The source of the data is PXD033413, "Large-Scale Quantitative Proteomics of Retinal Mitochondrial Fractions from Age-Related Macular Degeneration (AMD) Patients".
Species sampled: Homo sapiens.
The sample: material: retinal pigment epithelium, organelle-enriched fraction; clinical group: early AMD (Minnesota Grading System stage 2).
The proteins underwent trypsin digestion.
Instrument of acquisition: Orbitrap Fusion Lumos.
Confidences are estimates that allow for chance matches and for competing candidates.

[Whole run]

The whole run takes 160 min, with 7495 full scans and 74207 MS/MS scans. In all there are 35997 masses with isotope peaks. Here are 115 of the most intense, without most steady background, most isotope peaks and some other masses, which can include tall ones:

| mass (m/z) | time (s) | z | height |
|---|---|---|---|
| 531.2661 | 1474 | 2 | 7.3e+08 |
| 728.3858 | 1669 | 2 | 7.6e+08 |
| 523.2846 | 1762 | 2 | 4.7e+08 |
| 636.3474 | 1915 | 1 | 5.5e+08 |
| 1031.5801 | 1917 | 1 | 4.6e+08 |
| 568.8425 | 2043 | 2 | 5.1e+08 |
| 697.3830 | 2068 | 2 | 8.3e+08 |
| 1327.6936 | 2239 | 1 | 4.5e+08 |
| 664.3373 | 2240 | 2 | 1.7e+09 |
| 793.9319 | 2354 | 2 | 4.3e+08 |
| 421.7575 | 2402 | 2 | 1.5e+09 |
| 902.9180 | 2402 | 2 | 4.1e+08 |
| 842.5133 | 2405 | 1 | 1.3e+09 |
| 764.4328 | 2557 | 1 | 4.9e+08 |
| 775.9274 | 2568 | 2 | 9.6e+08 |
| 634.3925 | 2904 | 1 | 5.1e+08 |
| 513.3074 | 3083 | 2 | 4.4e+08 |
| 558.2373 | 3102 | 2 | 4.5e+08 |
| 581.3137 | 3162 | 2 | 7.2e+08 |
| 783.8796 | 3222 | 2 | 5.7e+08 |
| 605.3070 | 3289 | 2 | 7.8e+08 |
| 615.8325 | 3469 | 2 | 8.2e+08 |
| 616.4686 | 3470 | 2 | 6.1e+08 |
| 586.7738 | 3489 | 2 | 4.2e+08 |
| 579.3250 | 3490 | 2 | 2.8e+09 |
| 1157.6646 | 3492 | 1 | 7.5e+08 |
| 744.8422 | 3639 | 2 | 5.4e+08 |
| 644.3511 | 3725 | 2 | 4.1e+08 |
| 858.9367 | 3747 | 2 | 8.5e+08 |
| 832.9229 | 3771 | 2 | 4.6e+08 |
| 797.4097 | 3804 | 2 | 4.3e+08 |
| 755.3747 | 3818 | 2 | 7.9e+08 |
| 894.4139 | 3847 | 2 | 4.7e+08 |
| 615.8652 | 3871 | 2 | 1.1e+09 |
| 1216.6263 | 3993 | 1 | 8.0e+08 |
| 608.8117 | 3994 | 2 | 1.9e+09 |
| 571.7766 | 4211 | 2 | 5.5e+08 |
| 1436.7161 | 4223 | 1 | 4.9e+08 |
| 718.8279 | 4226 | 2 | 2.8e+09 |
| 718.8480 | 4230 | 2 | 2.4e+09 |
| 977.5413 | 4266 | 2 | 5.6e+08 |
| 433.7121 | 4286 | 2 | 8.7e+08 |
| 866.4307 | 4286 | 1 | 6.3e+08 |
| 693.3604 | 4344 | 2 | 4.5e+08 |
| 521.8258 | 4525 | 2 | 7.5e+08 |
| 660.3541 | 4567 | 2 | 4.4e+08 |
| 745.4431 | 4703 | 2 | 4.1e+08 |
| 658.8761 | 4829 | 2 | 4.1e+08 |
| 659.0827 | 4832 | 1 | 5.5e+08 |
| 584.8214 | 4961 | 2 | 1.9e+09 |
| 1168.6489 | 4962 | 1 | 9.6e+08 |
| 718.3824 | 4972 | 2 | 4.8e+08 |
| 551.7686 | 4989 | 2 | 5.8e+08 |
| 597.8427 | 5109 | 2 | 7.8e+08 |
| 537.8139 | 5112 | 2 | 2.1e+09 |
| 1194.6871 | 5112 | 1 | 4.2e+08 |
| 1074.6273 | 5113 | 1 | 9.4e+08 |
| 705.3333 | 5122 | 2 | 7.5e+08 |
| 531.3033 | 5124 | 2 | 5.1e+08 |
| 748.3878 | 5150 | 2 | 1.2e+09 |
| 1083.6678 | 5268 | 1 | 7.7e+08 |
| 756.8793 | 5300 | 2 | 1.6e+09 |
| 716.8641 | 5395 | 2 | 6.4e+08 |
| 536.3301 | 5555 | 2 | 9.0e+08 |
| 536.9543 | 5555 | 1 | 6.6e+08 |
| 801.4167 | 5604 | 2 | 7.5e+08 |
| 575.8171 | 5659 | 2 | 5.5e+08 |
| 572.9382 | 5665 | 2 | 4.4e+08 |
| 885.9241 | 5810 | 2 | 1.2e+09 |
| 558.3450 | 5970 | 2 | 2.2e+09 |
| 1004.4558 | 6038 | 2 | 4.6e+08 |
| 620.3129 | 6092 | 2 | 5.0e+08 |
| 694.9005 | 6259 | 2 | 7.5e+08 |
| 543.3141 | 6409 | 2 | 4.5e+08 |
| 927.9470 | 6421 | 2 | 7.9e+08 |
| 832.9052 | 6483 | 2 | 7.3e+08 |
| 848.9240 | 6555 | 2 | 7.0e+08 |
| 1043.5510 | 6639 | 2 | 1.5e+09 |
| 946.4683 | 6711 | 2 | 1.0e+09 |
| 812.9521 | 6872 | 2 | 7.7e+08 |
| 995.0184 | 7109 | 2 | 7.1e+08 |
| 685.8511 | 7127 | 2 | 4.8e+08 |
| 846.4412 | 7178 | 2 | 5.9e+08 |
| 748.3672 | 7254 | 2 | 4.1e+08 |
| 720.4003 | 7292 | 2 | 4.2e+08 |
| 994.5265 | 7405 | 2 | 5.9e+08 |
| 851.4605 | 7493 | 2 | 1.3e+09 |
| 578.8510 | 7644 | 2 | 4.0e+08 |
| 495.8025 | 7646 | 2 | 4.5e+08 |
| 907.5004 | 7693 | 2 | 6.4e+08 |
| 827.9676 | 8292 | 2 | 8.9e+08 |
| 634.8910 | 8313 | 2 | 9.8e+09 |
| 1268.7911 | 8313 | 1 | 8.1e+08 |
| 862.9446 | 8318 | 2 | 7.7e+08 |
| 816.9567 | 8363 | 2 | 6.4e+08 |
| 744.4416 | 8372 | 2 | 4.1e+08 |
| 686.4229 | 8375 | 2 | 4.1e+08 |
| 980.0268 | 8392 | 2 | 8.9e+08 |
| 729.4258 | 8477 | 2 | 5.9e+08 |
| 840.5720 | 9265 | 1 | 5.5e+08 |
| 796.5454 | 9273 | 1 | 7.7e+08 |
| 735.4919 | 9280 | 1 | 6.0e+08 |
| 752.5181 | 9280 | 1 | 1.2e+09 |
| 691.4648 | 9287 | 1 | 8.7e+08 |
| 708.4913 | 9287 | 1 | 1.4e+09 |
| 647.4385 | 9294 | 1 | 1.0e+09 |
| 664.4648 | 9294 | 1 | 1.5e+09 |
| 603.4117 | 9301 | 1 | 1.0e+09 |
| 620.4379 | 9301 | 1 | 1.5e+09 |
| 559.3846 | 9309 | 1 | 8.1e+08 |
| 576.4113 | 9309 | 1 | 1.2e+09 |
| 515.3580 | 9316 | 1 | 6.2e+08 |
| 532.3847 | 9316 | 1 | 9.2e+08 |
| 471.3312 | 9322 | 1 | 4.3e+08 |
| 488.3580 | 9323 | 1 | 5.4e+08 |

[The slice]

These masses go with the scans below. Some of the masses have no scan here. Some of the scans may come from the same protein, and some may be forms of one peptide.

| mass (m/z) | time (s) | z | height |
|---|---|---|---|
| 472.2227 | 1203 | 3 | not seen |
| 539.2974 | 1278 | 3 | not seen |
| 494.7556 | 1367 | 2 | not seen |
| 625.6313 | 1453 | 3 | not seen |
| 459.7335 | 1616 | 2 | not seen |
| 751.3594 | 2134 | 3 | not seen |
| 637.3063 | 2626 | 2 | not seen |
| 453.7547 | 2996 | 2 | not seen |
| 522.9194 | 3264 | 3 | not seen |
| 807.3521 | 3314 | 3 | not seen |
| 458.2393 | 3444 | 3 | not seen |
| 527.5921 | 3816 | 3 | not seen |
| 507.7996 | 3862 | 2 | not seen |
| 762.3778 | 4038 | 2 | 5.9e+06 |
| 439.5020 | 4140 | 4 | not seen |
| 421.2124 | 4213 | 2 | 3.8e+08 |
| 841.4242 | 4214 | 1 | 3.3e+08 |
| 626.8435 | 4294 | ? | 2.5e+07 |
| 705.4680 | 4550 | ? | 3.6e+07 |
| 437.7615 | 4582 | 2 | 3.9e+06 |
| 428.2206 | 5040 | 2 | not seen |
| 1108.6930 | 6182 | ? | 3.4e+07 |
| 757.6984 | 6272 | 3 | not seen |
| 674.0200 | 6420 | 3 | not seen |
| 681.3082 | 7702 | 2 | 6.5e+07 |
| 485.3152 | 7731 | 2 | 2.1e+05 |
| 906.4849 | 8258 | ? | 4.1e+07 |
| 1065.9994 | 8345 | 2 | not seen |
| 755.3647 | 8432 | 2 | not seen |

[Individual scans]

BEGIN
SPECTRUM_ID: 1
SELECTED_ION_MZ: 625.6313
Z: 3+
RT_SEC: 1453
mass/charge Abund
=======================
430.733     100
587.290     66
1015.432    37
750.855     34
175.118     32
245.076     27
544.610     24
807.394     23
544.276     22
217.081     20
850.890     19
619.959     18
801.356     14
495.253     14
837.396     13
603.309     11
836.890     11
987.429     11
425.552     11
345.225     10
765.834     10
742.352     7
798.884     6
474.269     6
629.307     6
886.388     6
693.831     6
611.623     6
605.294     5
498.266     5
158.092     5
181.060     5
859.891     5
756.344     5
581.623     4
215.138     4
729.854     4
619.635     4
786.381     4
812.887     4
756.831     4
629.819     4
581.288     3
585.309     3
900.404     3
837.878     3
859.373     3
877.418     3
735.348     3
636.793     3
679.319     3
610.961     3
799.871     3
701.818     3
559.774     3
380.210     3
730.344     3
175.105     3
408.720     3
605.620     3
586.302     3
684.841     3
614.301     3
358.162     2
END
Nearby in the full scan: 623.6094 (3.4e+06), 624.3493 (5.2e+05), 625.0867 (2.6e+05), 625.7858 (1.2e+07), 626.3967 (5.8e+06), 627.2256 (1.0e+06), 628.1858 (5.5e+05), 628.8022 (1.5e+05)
Putative peptide: DELNEREETREEAVR [99%]
Source protein: Retinaldehyde-binding protein 1 (RLBP1, P12271)
Marked peaks: y1-NH3 at 158.092; y1 at 175.118; a2 at 217.081; b2 at 245.076; y3 at 345.225; b3 at 358.162; y6(2+) at 380.210; y7(2+) at 430.733; y4 at 474.269; y8(2+) at 495.253; y13(3+) at 544.276; y13(3+) M+1 at 544.610; y9(2+) at 559.774; y14(3+) at 587.290; y5 at 603.309; precursor-H2O(3+) at 619.635; precursor-NH3(3+) at 619.959; y10-NH3(2+) at 629.307; b10(2+) at 636.793; y11-NH3(2+) at 693.831; y12-NH3(2+) at 750.855; b12-H2O(2+) at 756.831; b12(2+) at 765.834; b13(2+) at 801.356; y13-NH3(2+) at 807.394; b14(2+) at 850.890; b7 at 886.388; b8 at 1015.432

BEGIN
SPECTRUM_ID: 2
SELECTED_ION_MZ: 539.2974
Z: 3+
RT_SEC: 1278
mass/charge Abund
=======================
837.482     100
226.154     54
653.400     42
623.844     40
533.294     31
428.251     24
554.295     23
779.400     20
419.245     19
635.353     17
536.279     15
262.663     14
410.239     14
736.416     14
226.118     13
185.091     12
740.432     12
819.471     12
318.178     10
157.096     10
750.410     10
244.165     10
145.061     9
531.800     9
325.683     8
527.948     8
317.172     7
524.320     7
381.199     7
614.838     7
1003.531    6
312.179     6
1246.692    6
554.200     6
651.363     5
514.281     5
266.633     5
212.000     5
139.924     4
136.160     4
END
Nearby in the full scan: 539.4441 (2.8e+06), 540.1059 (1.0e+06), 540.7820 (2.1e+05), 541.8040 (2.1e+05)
Putative peptide: GSPKPSPQPSPKPSPK [99%]
Source protein: Leiomodin-1 (LMOD1, P29536)
Marked peaks: b2 at 145.061; y3-H2O(2+) at 157.096; int. SP at 185.091; int. PQ at 226.118; y2-H2O at 226.154; y2 at 244.165; b7-H2O(2+) at 317.172; b8-H2O(2+) at 381.199; y4-H2O at 410.239; y8(2+) at 419.245; y4 at 428.251; y10(2+) at 531.800; precursor-H2O(3+) at 533.294; b6-H2O at 536.279; b6 at 554.295; y12-H2O(2+) at 614.838; y12(2+) at 623.844; int. PKPSPQ at 635.353; y6 at 653.400; y14(2+) at 736.416; y7 at 740.432; b8 at 779.400; y8-H2O at 819.471; y8 at 837.482; y12 at 1246.692

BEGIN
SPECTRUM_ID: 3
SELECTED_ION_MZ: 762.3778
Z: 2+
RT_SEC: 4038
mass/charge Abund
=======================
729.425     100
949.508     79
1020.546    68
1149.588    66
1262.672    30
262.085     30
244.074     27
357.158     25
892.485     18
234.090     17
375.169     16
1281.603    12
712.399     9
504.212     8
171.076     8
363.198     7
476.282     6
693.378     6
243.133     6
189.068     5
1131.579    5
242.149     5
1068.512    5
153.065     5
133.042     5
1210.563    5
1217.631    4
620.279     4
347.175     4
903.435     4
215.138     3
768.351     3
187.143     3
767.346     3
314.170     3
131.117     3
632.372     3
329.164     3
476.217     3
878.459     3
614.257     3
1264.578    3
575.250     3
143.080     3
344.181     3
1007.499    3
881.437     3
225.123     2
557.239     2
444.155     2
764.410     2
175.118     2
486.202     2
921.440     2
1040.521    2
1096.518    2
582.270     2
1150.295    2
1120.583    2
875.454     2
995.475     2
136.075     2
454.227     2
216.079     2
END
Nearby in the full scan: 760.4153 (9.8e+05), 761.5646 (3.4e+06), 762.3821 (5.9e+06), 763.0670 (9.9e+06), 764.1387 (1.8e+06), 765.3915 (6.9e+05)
Putative peptide: C[Carbamidomethyl]TIEAGYPGVLSSR[Methyl] [55%]
Source protein: Retinaldehyde-binding protein 1 (RLBP1, P12271), if the peptide is right
Marked peaks: a1 at 133.042; imm. Y at 136.075; int. TI-CO at 187.143; int. TI at 215.138; int. IE-H2O at 225.123; a2 at 234.090; int. IE at 243.133; b2-H2O at 244.074; b2 at 262.085; int. IEA at 314.170; int. TIE at 344.181; a3 at 347.175; b3-H2O at 357.158; y3 at 363.198; b3 at 375.169; a4 at 476.217; y4 at 476.282; b4-H2O at 486.202; b4 at 504.212; b5-H2O at 557.239; b5 at 575.250; b6-H2O at 614.257; y6 at 632.372; y7-NH3 at 712.399; y7 at 729.425; y8-NH3 at 875.454; y8 at 892.485; y9 at 949.508; y10 at 1020.546; y11-H2O at 1131.579; y11 at 1149.588; y12 at 1262.672

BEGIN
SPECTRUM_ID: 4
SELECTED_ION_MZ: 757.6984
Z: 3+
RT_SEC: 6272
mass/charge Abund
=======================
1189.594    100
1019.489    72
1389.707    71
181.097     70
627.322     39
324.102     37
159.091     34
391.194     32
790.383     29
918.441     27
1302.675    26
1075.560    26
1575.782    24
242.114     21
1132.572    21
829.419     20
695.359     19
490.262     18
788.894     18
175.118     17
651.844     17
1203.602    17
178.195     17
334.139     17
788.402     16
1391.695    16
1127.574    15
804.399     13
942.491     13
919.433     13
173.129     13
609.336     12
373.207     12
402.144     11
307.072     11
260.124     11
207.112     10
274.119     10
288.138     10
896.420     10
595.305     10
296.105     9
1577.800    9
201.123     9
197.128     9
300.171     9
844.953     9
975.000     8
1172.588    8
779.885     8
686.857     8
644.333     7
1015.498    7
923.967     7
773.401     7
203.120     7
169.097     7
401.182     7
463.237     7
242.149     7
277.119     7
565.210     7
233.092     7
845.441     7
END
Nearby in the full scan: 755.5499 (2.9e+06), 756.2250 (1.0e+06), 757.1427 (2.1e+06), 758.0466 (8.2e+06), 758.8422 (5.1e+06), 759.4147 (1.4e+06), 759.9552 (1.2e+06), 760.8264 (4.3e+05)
Putative peptide: YC[Carbamidomethyl]TSALWSLGLTQYHVSER [99%]
Source protein: Aquaporin-11 (AQP11, Q8NBQ7)
Marked peaks: imm. W at 159.091; int. SL-CO at 173.129; y1 at 175.118; int. SL at 201.123; int. TSA-H2O at 242.114; int. TSA at 260.124; int. WS at 274.119; a2 at 296.105; int. LW at 300.171; b2 at 324.102; int. TSAL at 373.207; y3 at 391.194; y4 at 490.262; b5-H2O at 565.210; y10(2+) at 595.305; y5 at 627.322; y11(2+) at 651.844; y12(2+) at 695.359; y13-NH3(2+) at 779.885; y13(2+) at 788.402; y6 at 790.383; y14(2+) at 844.953; y7 at 918.441; y16(2+) at 923.967; y8 at 1019.489; y9 at 1132.572; y10 at 1189.594; y11 at 1302.675; y12 at 1389.707; y13 at 1575.782

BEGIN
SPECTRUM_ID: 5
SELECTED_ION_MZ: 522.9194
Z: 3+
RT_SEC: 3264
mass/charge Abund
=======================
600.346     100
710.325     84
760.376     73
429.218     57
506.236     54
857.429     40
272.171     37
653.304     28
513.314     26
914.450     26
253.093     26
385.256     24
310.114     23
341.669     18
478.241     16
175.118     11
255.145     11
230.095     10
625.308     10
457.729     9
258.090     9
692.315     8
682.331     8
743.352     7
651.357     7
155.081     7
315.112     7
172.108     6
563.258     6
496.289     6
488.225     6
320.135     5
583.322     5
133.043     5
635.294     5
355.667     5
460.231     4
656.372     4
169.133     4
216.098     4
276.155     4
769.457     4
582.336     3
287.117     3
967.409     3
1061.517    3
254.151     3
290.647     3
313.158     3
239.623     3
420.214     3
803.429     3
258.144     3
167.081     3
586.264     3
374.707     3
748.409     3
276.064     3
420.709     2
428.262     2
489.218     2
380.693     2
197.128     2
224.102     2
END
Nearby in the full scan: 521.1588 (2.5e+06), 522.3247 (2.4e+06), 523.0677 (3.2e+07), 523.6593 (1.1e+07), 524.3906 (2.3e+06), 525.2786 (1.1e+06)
Putative peptide: DHGPVFGPC[Carbamidomethyl]SQLPR [99%]
Source protein: Retinaldehyde-binding protein 1 (RLBP1, P12271)
Marked peaks: imm. C(cam) at 133.043; int. GP at 155.081; int. PV-CO at 169.133; y1 at 175.118; int. PV at 197.128; int. SQ at 216.098; int. PC[Carbamidomethyl]-CO at 230.095; b2 at 253.093; int. GPV at 254.151; y2-NH3 at 255.145; int. PC[Carbamidomethyl] at 258.090; y2 at 272.171; b3 at 310.114; int. GPC[Carbamidomethyl] at 315.112; b7(2+) at 355.667; y6(2+) at 380.693; y3 at 385.256; y7-H2O(2+) at 420.214; y7-NH3(2+) at 420.709; y7(2+) at 429.218; y8(2+) at 457.729; a5 at 478.241; b5-H2O at 488.225; y4-NH3 at 496.289; b5 at 506.236; y4 at 513.314; y5-H2O at 582.336; y5-NH3 at 583.322; int. PC[Carbamidomethyl]SQL at 586.264; y5 at 600.346; a6 at 625.308; b6-H2O at 635.294; b6 at 653.304; a7 at 682.331; b7-H2O at 692.315; b7 at 710.325; y6-NH3 at 743.352; y6 at 760.376; y7 at 857.429; y8 at 914.450; b9 at 967.409; y9 at 1061.517

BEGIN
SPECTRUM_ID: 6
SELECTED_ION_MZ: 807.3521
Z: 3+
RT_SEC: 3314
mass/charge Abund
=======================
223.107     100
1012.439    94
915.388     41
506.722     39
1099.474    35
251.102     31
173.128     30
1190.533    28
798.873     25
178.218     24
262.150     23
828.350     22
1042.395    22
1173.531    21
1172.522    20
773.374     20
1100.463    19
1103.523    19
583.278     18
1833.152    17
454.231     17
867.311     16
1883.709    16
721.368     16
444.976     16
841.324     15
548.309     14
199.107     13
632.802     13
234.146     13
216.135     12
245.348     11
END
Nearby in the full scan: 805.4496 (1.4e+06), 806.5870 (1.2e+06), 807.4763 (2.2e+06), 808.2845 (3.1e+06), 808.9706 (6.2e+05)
Putative peptide: SYIGSNHSSLGSMSPSNMEGYSK [99%]
Source protein: Coxsackievirus and adenovirus receptor (CXADR, P78310)
Marked peaks: y3(2+) at 199.107; y2-H2O at 216.135; a2 at 223.107; y2 at 234.146; b2 at 251.102; y4 at 454.231; y9(2+) at 506.722; y5 at 583.278; y7 at 828.350; y8 at 915.388; y9 at 1012.439; y10 at 1099.474; b11 at 1103.523; b12-H2O at 1172.522; b12-NH3 at 1173.531; b12 at 1190.533

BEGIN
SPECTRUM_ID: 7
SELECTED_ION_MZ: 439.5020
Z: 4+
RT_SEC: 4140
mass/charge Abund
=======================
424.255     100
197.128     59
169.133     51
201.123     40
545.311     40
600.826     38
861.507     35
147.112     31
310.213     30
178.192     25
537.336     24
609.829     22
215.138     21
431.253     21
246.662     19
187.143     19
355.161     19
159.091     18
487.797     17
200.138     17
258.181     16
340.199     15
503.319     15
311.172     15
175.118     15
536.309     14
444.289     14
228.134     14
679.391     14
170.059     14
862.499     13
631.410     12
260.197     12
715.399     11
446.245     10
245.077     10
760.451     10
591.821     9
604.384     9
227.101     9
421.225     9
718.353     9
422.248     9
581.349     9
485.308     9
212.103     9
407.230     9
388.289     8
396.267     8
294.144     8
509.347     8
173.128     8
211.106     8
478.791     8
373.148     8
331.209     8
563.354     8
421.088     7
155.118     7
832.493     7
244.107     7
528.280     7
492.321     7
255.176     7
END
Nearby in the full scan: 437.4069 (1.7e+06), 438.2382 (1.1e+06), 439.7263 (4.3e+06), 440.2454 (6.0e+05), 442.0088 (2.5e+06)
Putative peptide: PVINIEDLTEKDKLK [99%]
Source protein: Guanine nucleotide-binding protein G(T) subunit gamma-T1 (GNGT1, P63211)
Marked peaks: y1 at 147.112; a2 at 169.133; int. LT-CO at 187.143; b2 at 197.128; int. IN-CO at 200.138; int. LT at 215.138; int. IN at 228.134; int. ED at 245.077; y2 at 260.197; b3 at 310.213; y3 at 388.289; b4-NH3 at 407.230; y7-H2O(2+) at 422.248; b4 at 424.255; y7(2+) at 431.253; y8-H2O(2+) at 478.791; y4-H2O at 485.308; y8(2+) at 487.797; y4 at 503.319; y9-H2O(2+) at 536.309; b5 at 537.336; y9(2+) at 545.311; y10-H2O(2+) at 600.826; y10(2+) at 609.829; y5 at 631.410; y6 at 760.451; y7 at 861.507

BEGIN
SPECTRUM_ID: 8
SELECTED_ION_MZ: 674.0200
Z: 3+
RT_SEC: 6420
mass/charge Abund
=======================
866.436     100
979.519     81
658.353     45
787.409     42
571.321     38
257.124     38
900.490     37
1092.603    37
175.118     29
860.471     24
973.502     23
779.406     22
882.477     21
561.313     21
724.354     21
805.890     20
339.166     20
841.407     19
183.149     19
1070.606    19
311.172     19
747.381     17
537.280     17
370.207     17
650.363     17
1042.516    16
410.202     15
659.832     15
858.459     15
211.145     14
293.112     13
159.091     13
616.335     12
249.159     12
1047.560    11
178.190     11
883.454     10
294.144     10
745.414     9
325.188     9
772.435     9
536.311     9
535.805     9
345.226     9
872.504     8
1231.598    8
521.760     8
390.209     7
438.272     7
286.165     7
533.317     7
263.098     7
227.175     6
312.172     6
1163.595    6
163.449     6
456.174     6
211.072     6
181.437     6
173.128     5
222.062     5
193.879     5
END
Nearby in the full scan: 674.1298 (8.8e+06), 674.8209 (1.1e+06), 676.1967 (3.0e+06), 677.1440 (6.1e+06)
Putative peptide: RLQYPELFDSLSPEAVR [99%]
Source protein: Retinaldehyde-binding protein 1 (RLBP1, P12271)
Marked peaks: y1 at 175.118; y5(2+) at 286.165; y3 at 345.226; a4 at 533.317; b4 at 561.313; y5 at 571.321; y6 at 658.353; b6 at 787.409; y8 at 858.459; b7-H2O at 882.477; b7-NH3 at 883.454; b7 at 900.490; y9 at 973.502; b8 at 1047.560; b10-H2O at 1231.598

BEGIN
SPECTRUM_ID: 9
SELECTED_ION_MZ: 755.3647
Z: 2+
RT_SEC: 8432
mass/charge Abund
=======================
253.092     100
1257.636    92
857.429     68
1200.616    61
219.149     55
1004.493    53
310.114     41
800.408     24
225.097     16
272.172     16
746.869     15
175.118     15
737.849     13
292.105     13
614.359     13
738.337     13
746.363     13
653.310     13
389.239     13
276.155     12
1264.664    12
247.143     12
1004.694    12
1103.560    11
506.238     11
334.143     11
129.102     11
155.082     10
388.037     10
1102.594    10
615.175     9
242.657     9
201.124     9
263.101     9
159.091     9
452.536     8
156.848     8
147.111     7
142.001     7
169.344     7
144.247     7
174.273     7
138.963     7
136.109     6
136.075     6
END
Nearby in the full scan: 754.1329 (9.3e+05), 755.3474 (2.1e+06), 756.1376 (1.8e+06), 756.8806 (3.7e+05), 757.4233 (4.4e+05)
Against scan 5, this peptide measures about 57.02 Da lighter. Shared peaks include scan 5's b2, b3, b5, b6, y1 and y2. Shifted by that mass: scan 5's y7 to 800.408, y8 to 857.429, y9 to 1004.493.
Putative peptide: DHGPVFGPCSQLPR [99%]
Source protein: Retinaldehyde-binding protein 1 (RLBP1, P12271)
Marked peaks: int. GP at 155.082; y1 at 175.118; int. VF-CO at 219.149; a2 at 225.097; int. VF at 247.143; b2 at 253.092; y2 at 272.172; b3-H2O at 292.105; b3 at 310.114; b5 at 506.238; b6 at 653.310; precursor-H2O(2+) at 746.363; precursor-H2O(2+) M+1 at 746.869; y7 at 800.408; y8 at 857.429; y9 at 1004.493; y10 at 1103.560; y11 at 1200.616; y12 at 1257.636

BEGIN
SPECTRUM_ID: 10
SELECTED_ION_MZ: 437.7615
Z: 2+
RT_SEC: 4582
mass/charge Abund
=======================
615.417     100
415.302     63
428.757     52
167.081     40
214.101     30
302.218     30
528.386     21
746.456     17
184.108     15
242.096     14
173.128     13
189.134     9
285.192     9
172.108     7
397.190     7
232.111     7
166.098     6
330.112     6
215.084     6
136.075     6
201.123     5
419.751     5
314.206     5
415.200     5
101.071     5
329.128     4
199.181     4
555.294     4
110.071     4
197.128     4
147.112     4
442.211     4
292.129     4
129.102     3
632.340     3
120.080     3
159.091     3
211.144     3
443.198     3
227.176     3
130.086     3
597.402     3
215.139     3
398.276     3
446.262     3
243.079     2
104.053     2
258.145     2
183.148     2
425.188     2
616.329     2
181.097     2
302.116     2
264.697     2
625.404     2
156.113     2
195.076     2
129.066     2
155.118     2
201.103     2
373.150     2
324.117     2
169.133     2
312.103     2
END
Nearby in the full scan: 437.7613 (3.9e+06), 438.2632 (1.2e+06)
Putative peptide: QMSLLLR[Methyl] [90%]
Source protein: ATP synthase F(1) complex subunit alpha, mitochondrial (ATP5F1A, P25705)
Marked peaks: a1 at 101.071; imm. M at 104.053; y1-NH3 at 172.108; int. SL-CO at 173.128; y1 at 189.134; int. LL-CO at 199.181; int. SL at 201.123; int. LL at 227.176; a2 at 232.111; b2-H2O at 242.096; b2-NH3 at 243.079; y4(2+) at 264.697; y2-NH3 at 285.192; y2 at 302.218; int. SLL at 314.206; b3-H2O at 329.128; b3-NH3 at 330.112; y3-NH3 at 398.276; y3 at 415.302; precursor-H2O(2+) at 428.757; b4-H2O at 442.211; b4-NH3 at 443.198; y4 at 528.386; b5-H2O at 555.294; y5-H2O at 597.402; y5 at 615.417; y6 at 746.456

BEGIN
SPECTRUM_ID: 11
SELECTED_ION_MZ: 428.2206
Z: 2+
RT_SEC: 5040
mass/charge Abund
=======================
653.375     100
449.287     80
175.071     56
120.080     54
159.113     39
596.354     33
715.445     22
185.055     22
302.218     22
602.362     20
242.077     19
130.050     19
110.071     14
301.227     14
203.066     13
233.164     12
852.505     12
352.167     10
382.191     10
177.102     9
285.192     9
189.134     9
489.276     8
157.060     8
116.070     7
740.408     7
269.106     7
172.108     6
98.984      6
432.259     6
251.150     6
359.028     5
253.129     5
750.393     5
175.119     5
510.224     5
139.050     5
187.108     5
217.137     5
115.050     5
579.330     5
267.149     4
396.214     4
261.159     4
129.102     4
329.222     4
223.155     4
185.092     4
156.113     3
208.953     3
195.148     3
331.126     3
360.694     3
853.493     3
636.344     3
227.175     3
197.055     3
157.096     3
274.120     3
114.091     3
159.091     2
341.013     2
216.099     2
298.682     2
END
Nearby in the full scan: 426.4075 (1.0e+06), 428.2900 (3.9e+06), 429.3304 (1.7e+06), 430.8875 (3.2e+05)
Putative peptide: DSGFFLR[Methyl] [90%]
Source protein: Retinaldehyde-binding protein 1 (RLBP1, P12271)
Marked peaks: imm. F at 120.080; y1-NH3 at 172.108; a2 at 175.071; b2-H2O at 185.055; y1 at 189.134; b2 at 203.066; int. FL-CO at 233.164; b3-H2O at 242.077; int. FL at 261.159; y2-NH3 at 285.192; y4(2+) at 298.682; y2 at 302.218; int. GFF at 352.167; y3-NH3 at 432.259; y3 at 449.287; y4-NH3 at 579.330; y4 at 596.354; y5-NH3 at 636.344; y5 at 653.375; y6 at 740.408

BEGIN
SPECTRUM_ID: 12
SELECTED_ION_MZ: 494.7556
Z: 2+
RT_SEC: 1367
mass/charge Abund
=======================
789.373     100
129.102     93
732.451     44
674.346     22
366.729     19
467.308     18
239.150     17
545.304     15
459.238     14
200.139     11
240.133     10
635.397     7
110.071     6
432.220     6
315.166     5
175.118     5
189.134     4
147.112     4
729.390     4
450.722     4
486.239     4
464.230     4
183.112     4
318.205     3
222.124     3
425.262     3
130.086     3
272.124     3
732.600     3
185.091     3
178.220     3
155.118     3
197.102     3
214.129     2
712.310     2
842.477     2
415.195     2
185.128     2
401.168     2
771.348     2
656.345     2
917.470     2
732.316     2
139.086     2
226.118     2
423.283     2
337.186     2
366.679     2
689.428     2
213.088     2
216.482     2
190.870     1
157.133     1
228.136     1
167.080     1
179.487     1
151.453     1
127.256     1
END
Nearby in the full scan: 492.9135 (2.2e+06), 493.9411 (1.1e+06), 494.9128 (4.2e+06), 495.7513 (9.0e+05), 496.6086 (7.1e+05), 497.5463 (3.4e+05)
Putative peptide: AKDELNE[Methyl]R [65%]; AKDELNER[Methyl] [20%]
Same sequence; the site is what is uncertain.
Source protein: Retinaldehyde-binding protein 1 (RLBP1, P12271)
Marked peaks for the leading candidate: y1 at 175.118; b2-NH3 at 183.112; b2 at 200.139; int. LN at 228.136; b3 at 315.166; y3-NH3 at 415.195; y3 at 432.220; y7-NH3(2+) at 450.722; y7(2+) at 459.238; precursor-NH3(2+) at 486.239; y4 at 545.304; y5 at 674.346; y6 at 789.373; y7 at 917.470

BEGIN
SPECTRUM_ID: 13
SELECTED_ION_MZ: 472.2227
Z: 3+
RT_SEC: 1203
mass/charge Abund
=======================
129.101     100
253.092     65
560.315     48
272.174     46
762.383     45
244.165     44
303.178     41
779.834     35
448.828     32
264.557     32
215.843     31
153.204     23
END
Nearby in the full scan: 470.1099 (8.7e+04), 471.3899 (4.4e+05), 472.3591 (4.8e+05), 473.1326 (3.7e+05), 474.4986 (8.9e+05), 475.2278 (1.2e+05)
Putative peptide: DHTEGLSDKEQR [90%]
Source protein: Methylmalonic aciduria type A protein, mitochondrial (MMAA, Q8IVH4)
Marked peaks: b2 at 253.092; y2 at 303.178; y4 at 560.315; y6 at 762.383

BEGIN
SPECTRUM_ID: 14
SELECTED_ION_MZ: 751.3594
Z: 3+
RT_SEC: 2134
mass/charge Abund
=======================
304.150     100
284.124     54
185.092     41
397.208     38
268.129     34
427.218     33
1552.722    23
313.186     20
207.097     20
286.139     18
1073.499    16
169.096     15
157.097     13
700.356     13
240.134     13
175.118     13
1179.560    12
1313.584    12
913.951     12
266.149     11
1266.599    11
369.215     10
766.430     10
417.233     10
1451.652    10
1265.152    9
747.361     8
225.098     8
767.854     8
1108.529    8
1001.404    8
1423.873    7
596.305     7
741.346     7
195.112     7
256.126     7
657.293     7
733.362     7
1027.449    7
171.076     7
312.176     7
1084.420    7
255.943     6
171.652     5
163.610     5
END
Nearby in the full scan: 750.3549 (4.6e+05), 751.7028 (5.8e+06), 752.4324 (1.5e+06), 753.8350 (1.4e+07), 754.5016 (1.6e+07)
Putative peptide: APAPSKPGESQESQGTPGELPST [90%]
Source protein: G-protein coupled receptor 157 (GPR157, Q5UAW9)
Marked peaks: int. PS-CO at 157.097; b2 at 169.096; int. PS at 185.092; y2 at 207.097; b3 at 240.134; int. APS at 256.126; int. PAP at 266.149; int. PGE at 284.124; y3-H2O at 286.139; y3 at 304.150; int. PSK at 313.186; int. PGEL at 397.208; y4 at 417.233; int. ELPS at 427.218; int. PSKPGE at 596.305; y7 at 700.356; b16-H2O(2+) at 767.854; y11 at 1073.499; b12 at 1179.560; b13 at 1266.599; y13-NH3 at 1313.584; b16 at 1552.722

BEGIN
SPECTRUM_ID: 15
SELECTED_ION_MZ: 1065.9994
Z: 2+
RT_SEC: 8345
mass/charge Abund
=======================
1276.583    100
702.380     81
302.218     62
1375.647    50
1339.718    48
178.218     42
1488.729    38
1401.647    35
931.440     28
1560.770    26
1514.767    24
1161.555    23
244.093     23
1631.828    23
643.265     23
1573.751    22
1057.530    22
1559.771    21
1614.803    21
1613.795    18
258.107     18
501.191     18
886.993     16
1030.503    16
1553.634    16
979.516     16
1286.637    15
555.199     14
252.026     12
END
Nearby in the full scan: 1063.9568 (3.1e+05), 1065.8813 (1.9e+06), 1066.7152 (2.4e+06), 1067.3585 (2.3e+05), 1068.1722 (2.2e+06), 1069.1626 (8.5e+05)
Putative peptide: DQQEAALVDMVNDGVEDLR[Methyl] [85%]
Source protein: Glutathione S-transferase P (GSTP1, P09211)
Marked peaks: b2 at 244.093; int. QE at 258.107; y2 at 302.218; b4 at 501.191; b5-NH3 at 555.199; b6 at 643.265; y6 at 702.380; y8 at 931.440; y9 at 1030.503; y10 at 1161.555; y11 at 1276.583; y12 at 1375.647; y13 at 1488.729; y14 at 1559.771; y14 M+1 at 1560.770; y15-NH3 at 1613.795; y15-NH3 M+1 at 1614.803

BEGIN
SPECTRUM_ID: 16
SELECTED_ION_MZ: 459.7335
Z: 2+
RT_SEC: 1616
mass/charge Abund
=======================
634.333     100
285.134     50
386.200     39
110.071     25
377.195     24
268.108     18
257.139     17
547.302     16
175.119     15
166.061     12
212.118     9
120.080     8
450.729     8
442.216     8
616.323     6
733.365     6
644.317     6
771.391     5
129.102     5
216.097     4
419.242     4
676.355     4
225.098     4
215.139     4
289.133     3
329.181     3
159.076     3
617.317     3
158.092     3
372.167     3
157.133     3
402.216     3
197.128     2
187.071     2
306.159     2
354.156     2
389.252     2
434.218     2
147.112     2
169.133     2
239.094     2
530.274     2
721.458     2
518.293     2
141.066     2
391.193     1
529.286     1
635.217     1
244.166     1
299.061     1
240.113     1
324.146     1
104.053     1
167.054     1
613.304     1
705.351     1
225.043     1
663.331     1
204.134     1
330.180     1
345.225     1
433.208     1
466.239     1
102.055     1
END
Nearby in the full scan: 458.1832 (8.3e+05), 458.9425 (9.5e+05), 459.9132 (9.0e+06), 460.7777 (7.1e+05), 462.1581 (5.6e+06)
Putative peptide: FHSQLMR [99%]
Source protein: Signal recognition particle 9 kDa protein (SRP9, P49458)
Marked peaks: imm. M at 104.053; imm. H at 110.071; imm. F at 120.080; y1-NH3 at 158.092; y1 at 175.119; int. SQ at 216.097; int. HS at 225.098; a2 at 257.139; b2 at 285.134; y2-NH3 at 289.133; y2 at 306.159; int. SQL at 329.181; b3-H2O at 354.156; b3 at 372.167; y6-H2O(2+) at 377.195; y6(2+) at 386.200; y3-NH3 at 402.216; y3 at 419.242; precursor-H2O(2+) at 450.729; int. HSQL at 466.239; y4-NH3 at 530.274; y4 at 547.302; b5 at 613.304; y5-H2O at 616.323; y5 at 634.333; y6 at 771.391

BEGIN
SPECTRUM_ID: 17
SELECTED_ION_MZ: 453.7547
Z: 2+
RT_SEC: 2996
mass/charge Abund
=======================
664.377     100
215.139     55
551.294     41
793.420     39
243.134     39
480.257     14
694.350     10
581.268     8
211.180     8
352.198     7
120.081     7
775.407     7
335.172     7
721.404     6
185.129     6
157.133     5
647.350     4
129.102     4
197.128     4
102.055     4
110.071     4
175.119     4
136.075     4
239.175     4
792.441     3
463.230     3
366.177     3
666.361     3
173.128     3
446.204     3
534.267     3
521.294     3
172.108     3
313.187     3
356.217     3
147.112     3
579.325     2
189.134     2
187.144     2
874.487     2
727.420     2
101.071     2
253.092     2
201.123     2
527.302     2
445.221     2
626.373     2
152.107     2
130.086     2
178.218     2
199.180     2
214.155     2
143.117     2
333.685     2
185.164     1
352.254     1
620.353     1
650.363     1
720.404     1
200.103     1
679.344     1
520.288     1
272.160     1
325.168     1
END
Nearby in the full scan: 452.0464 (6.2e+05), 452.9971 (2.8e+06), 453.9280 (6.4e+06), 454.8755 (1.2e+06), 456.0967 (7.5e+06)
Putative peptide: LELAQYR[Methyl] [90%]
Source protein: ATP synthase F(1) complex subunit alpha, mitochondrial (ATP5F1A, P25705)
Marked peaks: imm. Q at 101.071; imm. E at 102.055; imm. Y at 136.075; int. LA-CO at 157.133; y1-NH3 at 172.108; int. LA at 185.129; y1 at 189.134; int. AQ at 200.103; a2 at 215.139; b2 at 243.134; int. LAQ at 313.187; y2-NH3 at 335.172; y2 at 352.198; b3 at 356.217; y3-NH3 at 463.230; y3 at 480.257; y4-NH3 at 534.267; y4 at 551.294; y5-NH3 at 647.350; y5 at 664.377; y6-H2O at 775.407; y6 at 793.420

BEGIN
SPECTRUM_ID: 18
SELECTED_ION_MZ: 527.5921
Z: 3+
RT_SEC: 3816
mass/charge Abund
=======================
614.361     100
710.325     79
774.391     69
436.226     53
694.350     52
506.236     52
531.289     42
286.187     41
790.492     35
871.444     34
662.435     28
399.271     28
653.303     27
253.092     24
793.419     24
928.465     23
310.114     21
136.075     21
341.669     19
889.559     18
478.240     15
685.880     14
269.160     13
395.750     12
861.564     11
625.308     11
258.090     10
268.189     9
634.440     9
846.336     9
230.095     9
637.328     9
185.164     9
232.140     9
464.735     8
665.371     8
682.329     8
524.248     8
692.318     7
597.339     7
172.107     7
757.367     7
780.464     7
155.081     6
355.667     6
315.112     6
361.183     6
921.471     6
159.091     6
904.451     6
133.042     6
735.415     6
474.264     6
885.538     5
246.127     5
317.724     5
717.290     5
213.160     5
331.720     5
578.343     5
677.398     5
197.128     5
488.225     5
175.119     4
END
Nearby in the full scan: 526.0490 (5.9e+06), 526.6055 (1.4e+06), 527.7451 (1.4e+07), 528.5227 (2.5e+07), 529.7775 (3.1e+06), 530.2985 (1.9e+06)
Compared with scan 5, the neutral mass is about 14.02 Da heavier. The peaks in common include scan 5's b2, b3, b5, b6, b7 and b7(2+). Shifted by that mass: that scan's y2 to 286.187, y3 to 399.271, y5 to 614.361, y6 to 774.391, y7 to 871.444.
Putative peptide: DHGPVFGPC[Carbamidomethyl]SQLPR[Methyl] [85%]
Source protein: Retinaldehyde-binding protein 1 (RLBP1, P12271)
Marked peaks: imm. C(cam) at 133.042; int. GP at 155.081; y1-NH3 at 172.107; int. PV at 197.128; int. PC[Carbamidomethyl]-CO at 230.095; b2 at 253.092; int. PC[Carbamidomethyl] at 258.090; y2-NH3 at 269.160; y2 at 286.187; b3 at 310.114; int. GPC[Carbamidomethyl] at 315.112; b7(2+) at 355.667; y3 at 399.271; y7(2+) at 436.226; y8(2+) at 464.735; a5 at 478.240; b5-H2O at 488.225; b5 at 506.236; y5-NH3 at 597.339; y5 at 614.361; a6 at 625.308; b6 at 653.303; a7 at 682.329; b7-H2O at 692.318; b7 at 710.325; y6-NH3 at 757.367; y6 at 774.391; y7 at 871.444; y8 at 928.465

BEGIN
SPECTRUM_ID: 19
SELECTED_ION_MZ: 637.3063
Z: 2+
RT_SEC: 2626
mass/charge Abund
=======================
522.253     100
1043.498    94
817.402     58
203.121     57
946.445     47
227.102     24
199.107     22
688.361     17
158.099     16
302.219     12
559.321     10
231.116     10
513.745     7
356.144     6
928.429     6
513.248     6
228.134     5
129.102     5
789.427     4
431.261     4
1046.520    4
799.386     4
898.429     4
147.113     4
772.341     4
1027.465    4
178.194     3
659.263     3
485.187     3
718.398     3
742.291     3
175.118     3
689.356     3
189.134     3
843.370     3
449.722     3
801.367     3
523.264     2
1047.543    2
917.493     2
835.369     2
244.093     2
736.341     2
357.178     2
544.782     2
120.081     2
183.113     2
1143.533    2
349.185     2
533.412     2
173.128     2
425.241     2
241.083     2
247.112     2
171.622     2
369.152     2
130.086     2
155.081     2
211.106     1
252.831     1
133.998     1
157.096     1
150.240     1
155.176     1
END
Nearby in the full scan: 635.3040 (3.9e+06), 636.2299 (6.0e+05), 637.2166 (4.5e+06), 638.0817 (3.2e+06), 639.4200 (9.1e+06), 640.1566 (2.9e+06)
Putative peptide: MVPEEEQELR[Methyl] [80%]; MVPEEEQE[Methyl]LR [5%]
Same sequence; the site is what is uncertain.
Source protein: Retinaldehyde-binding protein 1 (RLBP1, P12271)
Marked peaks for the leading candidate: y1 at 189.134; int. PE-CO at 199.107; a2 at 203.121; int. PE at 227.102; b2 at 231.116; y2 at 302.219; int. PEE at 356.144; y3 at 431.261; int. PEEE at 485.187; y8-H2O(2+) at 513.248; y8-NH3(2+) at 513.745; y8(2+) at 522.253; y4 at 559.321; y5 at 688.361; int. PEEEQE at 742.291; y6-H2O at 799.386; y6 at 817.402; y7-H2O at 928.429; y7 at 946.445; y8 at 1043.498

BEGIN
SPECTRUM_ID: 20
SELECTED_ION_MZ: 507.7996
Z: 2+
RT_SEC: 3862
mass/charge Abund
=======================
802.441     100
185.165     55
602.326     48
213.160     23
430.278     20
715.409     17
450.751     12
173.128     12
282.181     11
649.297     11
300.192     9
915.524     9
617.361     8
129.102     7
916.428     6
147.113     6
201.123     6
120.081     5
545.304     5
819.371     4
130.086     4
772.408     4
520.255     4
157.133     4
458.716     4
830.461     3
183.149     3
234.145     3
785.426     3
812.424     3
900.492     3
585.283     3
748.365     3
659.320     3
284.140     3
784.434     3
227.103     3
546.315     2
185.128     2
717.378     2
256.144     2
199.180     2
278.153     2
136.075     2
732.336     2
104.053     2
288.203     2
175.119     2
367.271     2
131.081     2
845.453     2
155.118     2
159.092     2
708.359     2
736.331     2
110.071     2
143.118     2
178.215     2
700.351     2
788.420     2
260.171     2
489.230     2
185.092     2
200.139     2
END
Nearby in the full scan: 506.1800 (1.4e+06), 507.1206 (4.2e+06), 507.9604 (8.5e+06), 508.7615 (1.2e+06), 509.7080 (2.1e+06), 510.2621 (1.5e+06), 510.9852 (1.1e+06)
Putative peptide: VLSIGDGIAR[Methyl] [65%]
Source protein: ATP synthase F(1) complex subunit alpha, mitochondrial (ATP5F1A, P25705), if the peptide is right
Marked peaks: int. IA-CO at 157.133; int. LS-CO at 173.128; int. IA at 185.128; a2 at 185.165; int. LS at 201.123; b2 at 213.160; y2 at 260.171; b3-H2O at 282.181; b3 at 300.192; y4 at 430.278; y5 at 545.304; y6 at 602.326; y7 at 715.409; y8-H2O at 784.434; y8 at 802.441; y9 at 915.524

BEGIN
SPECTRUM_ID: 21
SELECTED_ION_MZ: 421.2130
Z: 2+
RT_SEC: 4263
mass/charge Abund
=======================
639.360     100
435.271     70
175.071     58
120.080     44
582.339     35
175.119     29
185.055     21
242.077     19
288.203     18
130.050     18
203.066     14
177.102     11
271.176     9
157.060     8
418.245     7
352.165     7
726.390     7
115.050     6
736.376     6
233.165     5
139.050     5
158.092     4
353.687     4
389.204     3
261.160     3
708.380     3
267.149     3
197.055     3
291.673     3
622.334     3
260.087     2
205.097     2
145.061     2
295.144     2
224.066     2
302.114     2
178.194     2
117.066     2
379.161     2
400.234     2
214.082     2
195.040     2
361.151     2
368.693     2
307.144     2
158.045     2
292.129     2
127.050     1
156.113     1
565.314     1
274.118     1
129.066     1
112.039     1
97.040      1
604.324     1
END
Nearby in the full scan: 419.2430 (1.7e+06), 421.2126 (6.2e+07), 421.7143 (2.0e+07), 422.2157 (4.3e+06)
Relative to scan 11, the neutral mass is about 14.02 Da lighter. Shared peaks include that scan's b2. Moved by the same mass, divided by the ion's charge: scan 11's y1 to 175.119, y2 to 288.203, y3 to 435.271, y4 to 582.339, y4(2+) to 291.673.
Putative peptide: DSGFFLR [99%]
Source protein: Retinaldehyde-binding protein 1 (RLBP1, P12271)
Marked peaks: int. SG-CO at 117.066; imm. F at 120.080; int. SG-H2O at 127.050; int. SG at 145.061; y1-NH3 at 158.092; a2 at 175.071; y1 at 175.119; int. GF-CO at 177.102; b2-H2O at 185.055; b2 at 203.066; int. GF at 205.097; int. FL-CO at 233.165; b3-H2O at 242.077; b3 at 260.087; int. FL at 261.160; int. FF-CO at 267.149; y2-NH3 at 271.176; int. SGF-H2O at 274.118; y2 at 288.203; y4(2+) at 291.673; int. SGF at 292.129; int. FF at 295.144; int. GFF at 352.165; y3-NH3 at 418.245; y3 at 435.271; y4-NH3 at 565.314; y4 at 582.339; y5-NH3 at 622.334; y5 at 639.360; y6-H2O at 708.380; y6 at 726.390

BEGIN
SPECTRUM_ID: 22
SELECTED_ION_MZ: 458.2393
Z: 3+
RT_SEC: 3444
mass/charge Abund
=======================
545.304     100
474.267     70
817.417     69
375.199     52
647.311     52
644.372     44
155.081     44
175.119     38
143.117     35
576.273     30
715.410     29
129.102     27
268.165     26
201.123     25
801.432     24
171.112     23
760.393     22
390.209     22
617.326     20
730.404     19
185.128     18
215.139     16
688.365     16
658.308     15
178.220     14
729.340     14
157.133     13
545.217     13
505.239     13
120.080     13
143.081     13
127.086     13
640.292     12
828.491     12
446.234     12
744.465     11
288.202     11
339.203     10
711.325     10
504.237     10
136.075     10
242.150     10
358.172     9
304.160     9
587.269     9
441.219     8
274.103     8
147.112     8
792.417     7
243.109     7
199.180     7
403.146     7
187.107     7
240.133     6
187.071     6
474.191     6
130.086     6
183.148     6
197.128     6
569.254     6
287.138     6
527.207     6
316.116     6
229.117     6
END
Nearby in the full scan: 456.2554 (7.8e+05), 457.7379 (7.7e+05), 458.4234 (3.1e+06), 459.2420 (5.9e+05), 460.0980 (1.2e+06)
Putative peptide: AASGEELAVAVAER [99%]
Source protein: Retinaldehyde-binding protein 1 (RLBP1, P12271)
Marked peaks: b2 at 143.081; y1 at 175.119; int. AVA at 242.150; int. SGE at 274.103; b4 at 287.138; y2 at 304.160; int. GEE at 316.116; y3-NH3 at 358.172; y3 at 375.199; int. SGEE at 403.146; y4 at 474.267; b6-H2O at 527.207; b6 at 545.217; y5 at 545.304; b7-H2O at 640.292; y6 at 644.372; b7 at 658.308; b8-H2O at 711.325; y7 at 715.410; b8 at 729.340; y8 at 828.491

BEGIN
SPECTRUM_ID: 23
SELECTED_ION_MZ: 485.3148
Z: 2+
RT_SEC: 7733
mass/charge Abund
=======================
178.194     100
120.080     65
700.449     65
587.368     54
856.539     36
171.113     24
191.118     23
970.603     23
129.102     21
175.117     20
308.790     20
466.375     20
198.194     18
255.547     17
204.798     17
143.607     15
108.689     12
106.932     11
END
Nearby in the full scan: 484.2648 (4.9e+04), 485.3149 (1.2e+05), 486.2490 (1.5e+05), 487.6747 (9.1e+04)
Putative peptide: LGVLLLWR [99%]
Source protein: Intraflagellar transport protein 140 homolog (IFT140, Q96RY7)
Marked peaks: b2 at 171.113; y1 at 175.117; y4 at 587.368; y5 at 700.449; y7 at 856.539

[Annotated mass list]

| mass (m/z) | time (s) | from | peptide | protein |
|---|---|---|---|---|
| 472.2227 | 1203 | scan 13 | DHTEGLSDKEQR | MMAA |
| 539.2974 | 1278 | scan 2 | GSPKPSPQPSPKPSPK | LMOD1 |
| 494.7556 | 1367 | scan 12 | AKDELNE[Methyl]R (site uncertain) | RLBP1 |
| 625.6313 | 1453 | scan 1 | DELNEREETREEAVR | RLBP1 |
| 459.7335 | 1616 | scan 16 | FHSQLMR | SRP9 |
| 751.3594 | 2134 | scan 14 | APAPSKPGESQESQGTPGELPST | GPR157 |
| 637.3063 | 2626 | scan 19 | MVPEEEQELR[Methyl] (site uncertain) | RLBP1 |
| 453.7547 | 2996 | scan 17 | LELAQYR[Methyl] | ATP5F1A |
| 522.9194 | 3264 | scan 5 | DHGPVFGPC[Carbamidomethyl]SQLPR | RLBP1 |
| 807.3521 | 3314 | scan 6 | SYIGSNHSSLGSMSPSNMEGYSK | CXADR |
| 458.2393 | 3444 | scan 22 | AASGEELAVAVAER | RLBP1 |
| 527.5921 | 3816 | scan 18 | DHGPVFGPC[Carbamidomethyl]SQLPR[Methyl] | RLBP1 |
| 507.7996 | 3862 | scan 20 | VLSIGDGIAR[Methyl] (uncertain) | ATP5F1A, if the peptide is right |
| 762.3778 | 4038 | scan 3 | C[Carbamidomethyl]TIEAGYPGVLSSR[Methyl] (uncertain) | RLBP1, if the peptide is right |
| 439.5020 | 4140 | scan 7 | PVINIEDLTEKDKLK | GNGT1 |
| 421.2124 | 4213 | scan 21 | DSGFFLR | RLBP1 |
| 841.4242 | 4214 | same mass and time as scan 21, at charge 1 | DSGFFLR | RLBP1 |
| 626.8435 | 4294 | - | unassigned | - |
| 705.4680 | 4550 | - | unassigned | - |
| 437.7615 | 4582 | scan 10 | QMSLLLR[Methyl] | ATP5F1A |
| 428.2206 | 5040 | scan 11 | DSGFFLR[Methyl] | RLBP1 |
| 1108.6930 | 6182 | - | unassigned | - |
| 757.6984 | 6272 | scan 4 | YC[Carbamidomethyl]TSALWSLGLTQYHVSER | AQP11 |
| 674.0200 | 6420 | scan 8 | RLQYPELFDSLSPEAVR | RLBP1 |
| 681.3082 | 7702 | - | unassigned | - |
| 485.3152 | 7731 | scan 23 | LGVLLLWR | IFT140 |
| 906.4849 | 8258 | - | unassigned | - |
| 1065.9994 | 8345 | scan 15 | DQQEAALVDMVNDGVEDLR[Methyl] | GSTP1 |
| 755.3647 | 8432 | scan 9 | DHGPVFGPCSQLPR | RLBP1 |

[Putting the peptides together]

- Scans 1, 5, 8, 9, 11, 12, 18, 19, 21 and 22: 7 peptides of Retinaldehyde-binding protein 1 (RLBP1, P12271). These scans cover residues 10-19, 29-42, 48-64, 74-87, 92-98 and 121-137 of its 317 residues. Scan 3 may belong here too.
- Scans 10 and 17: 2 peptides of ATP synthase F(1) complex subunit alpha, mitochondrial (ATP5F1A, P25705). These scans cover residues 323-329 and 435-441 of its 553 residues. Scan 20 may belong here too.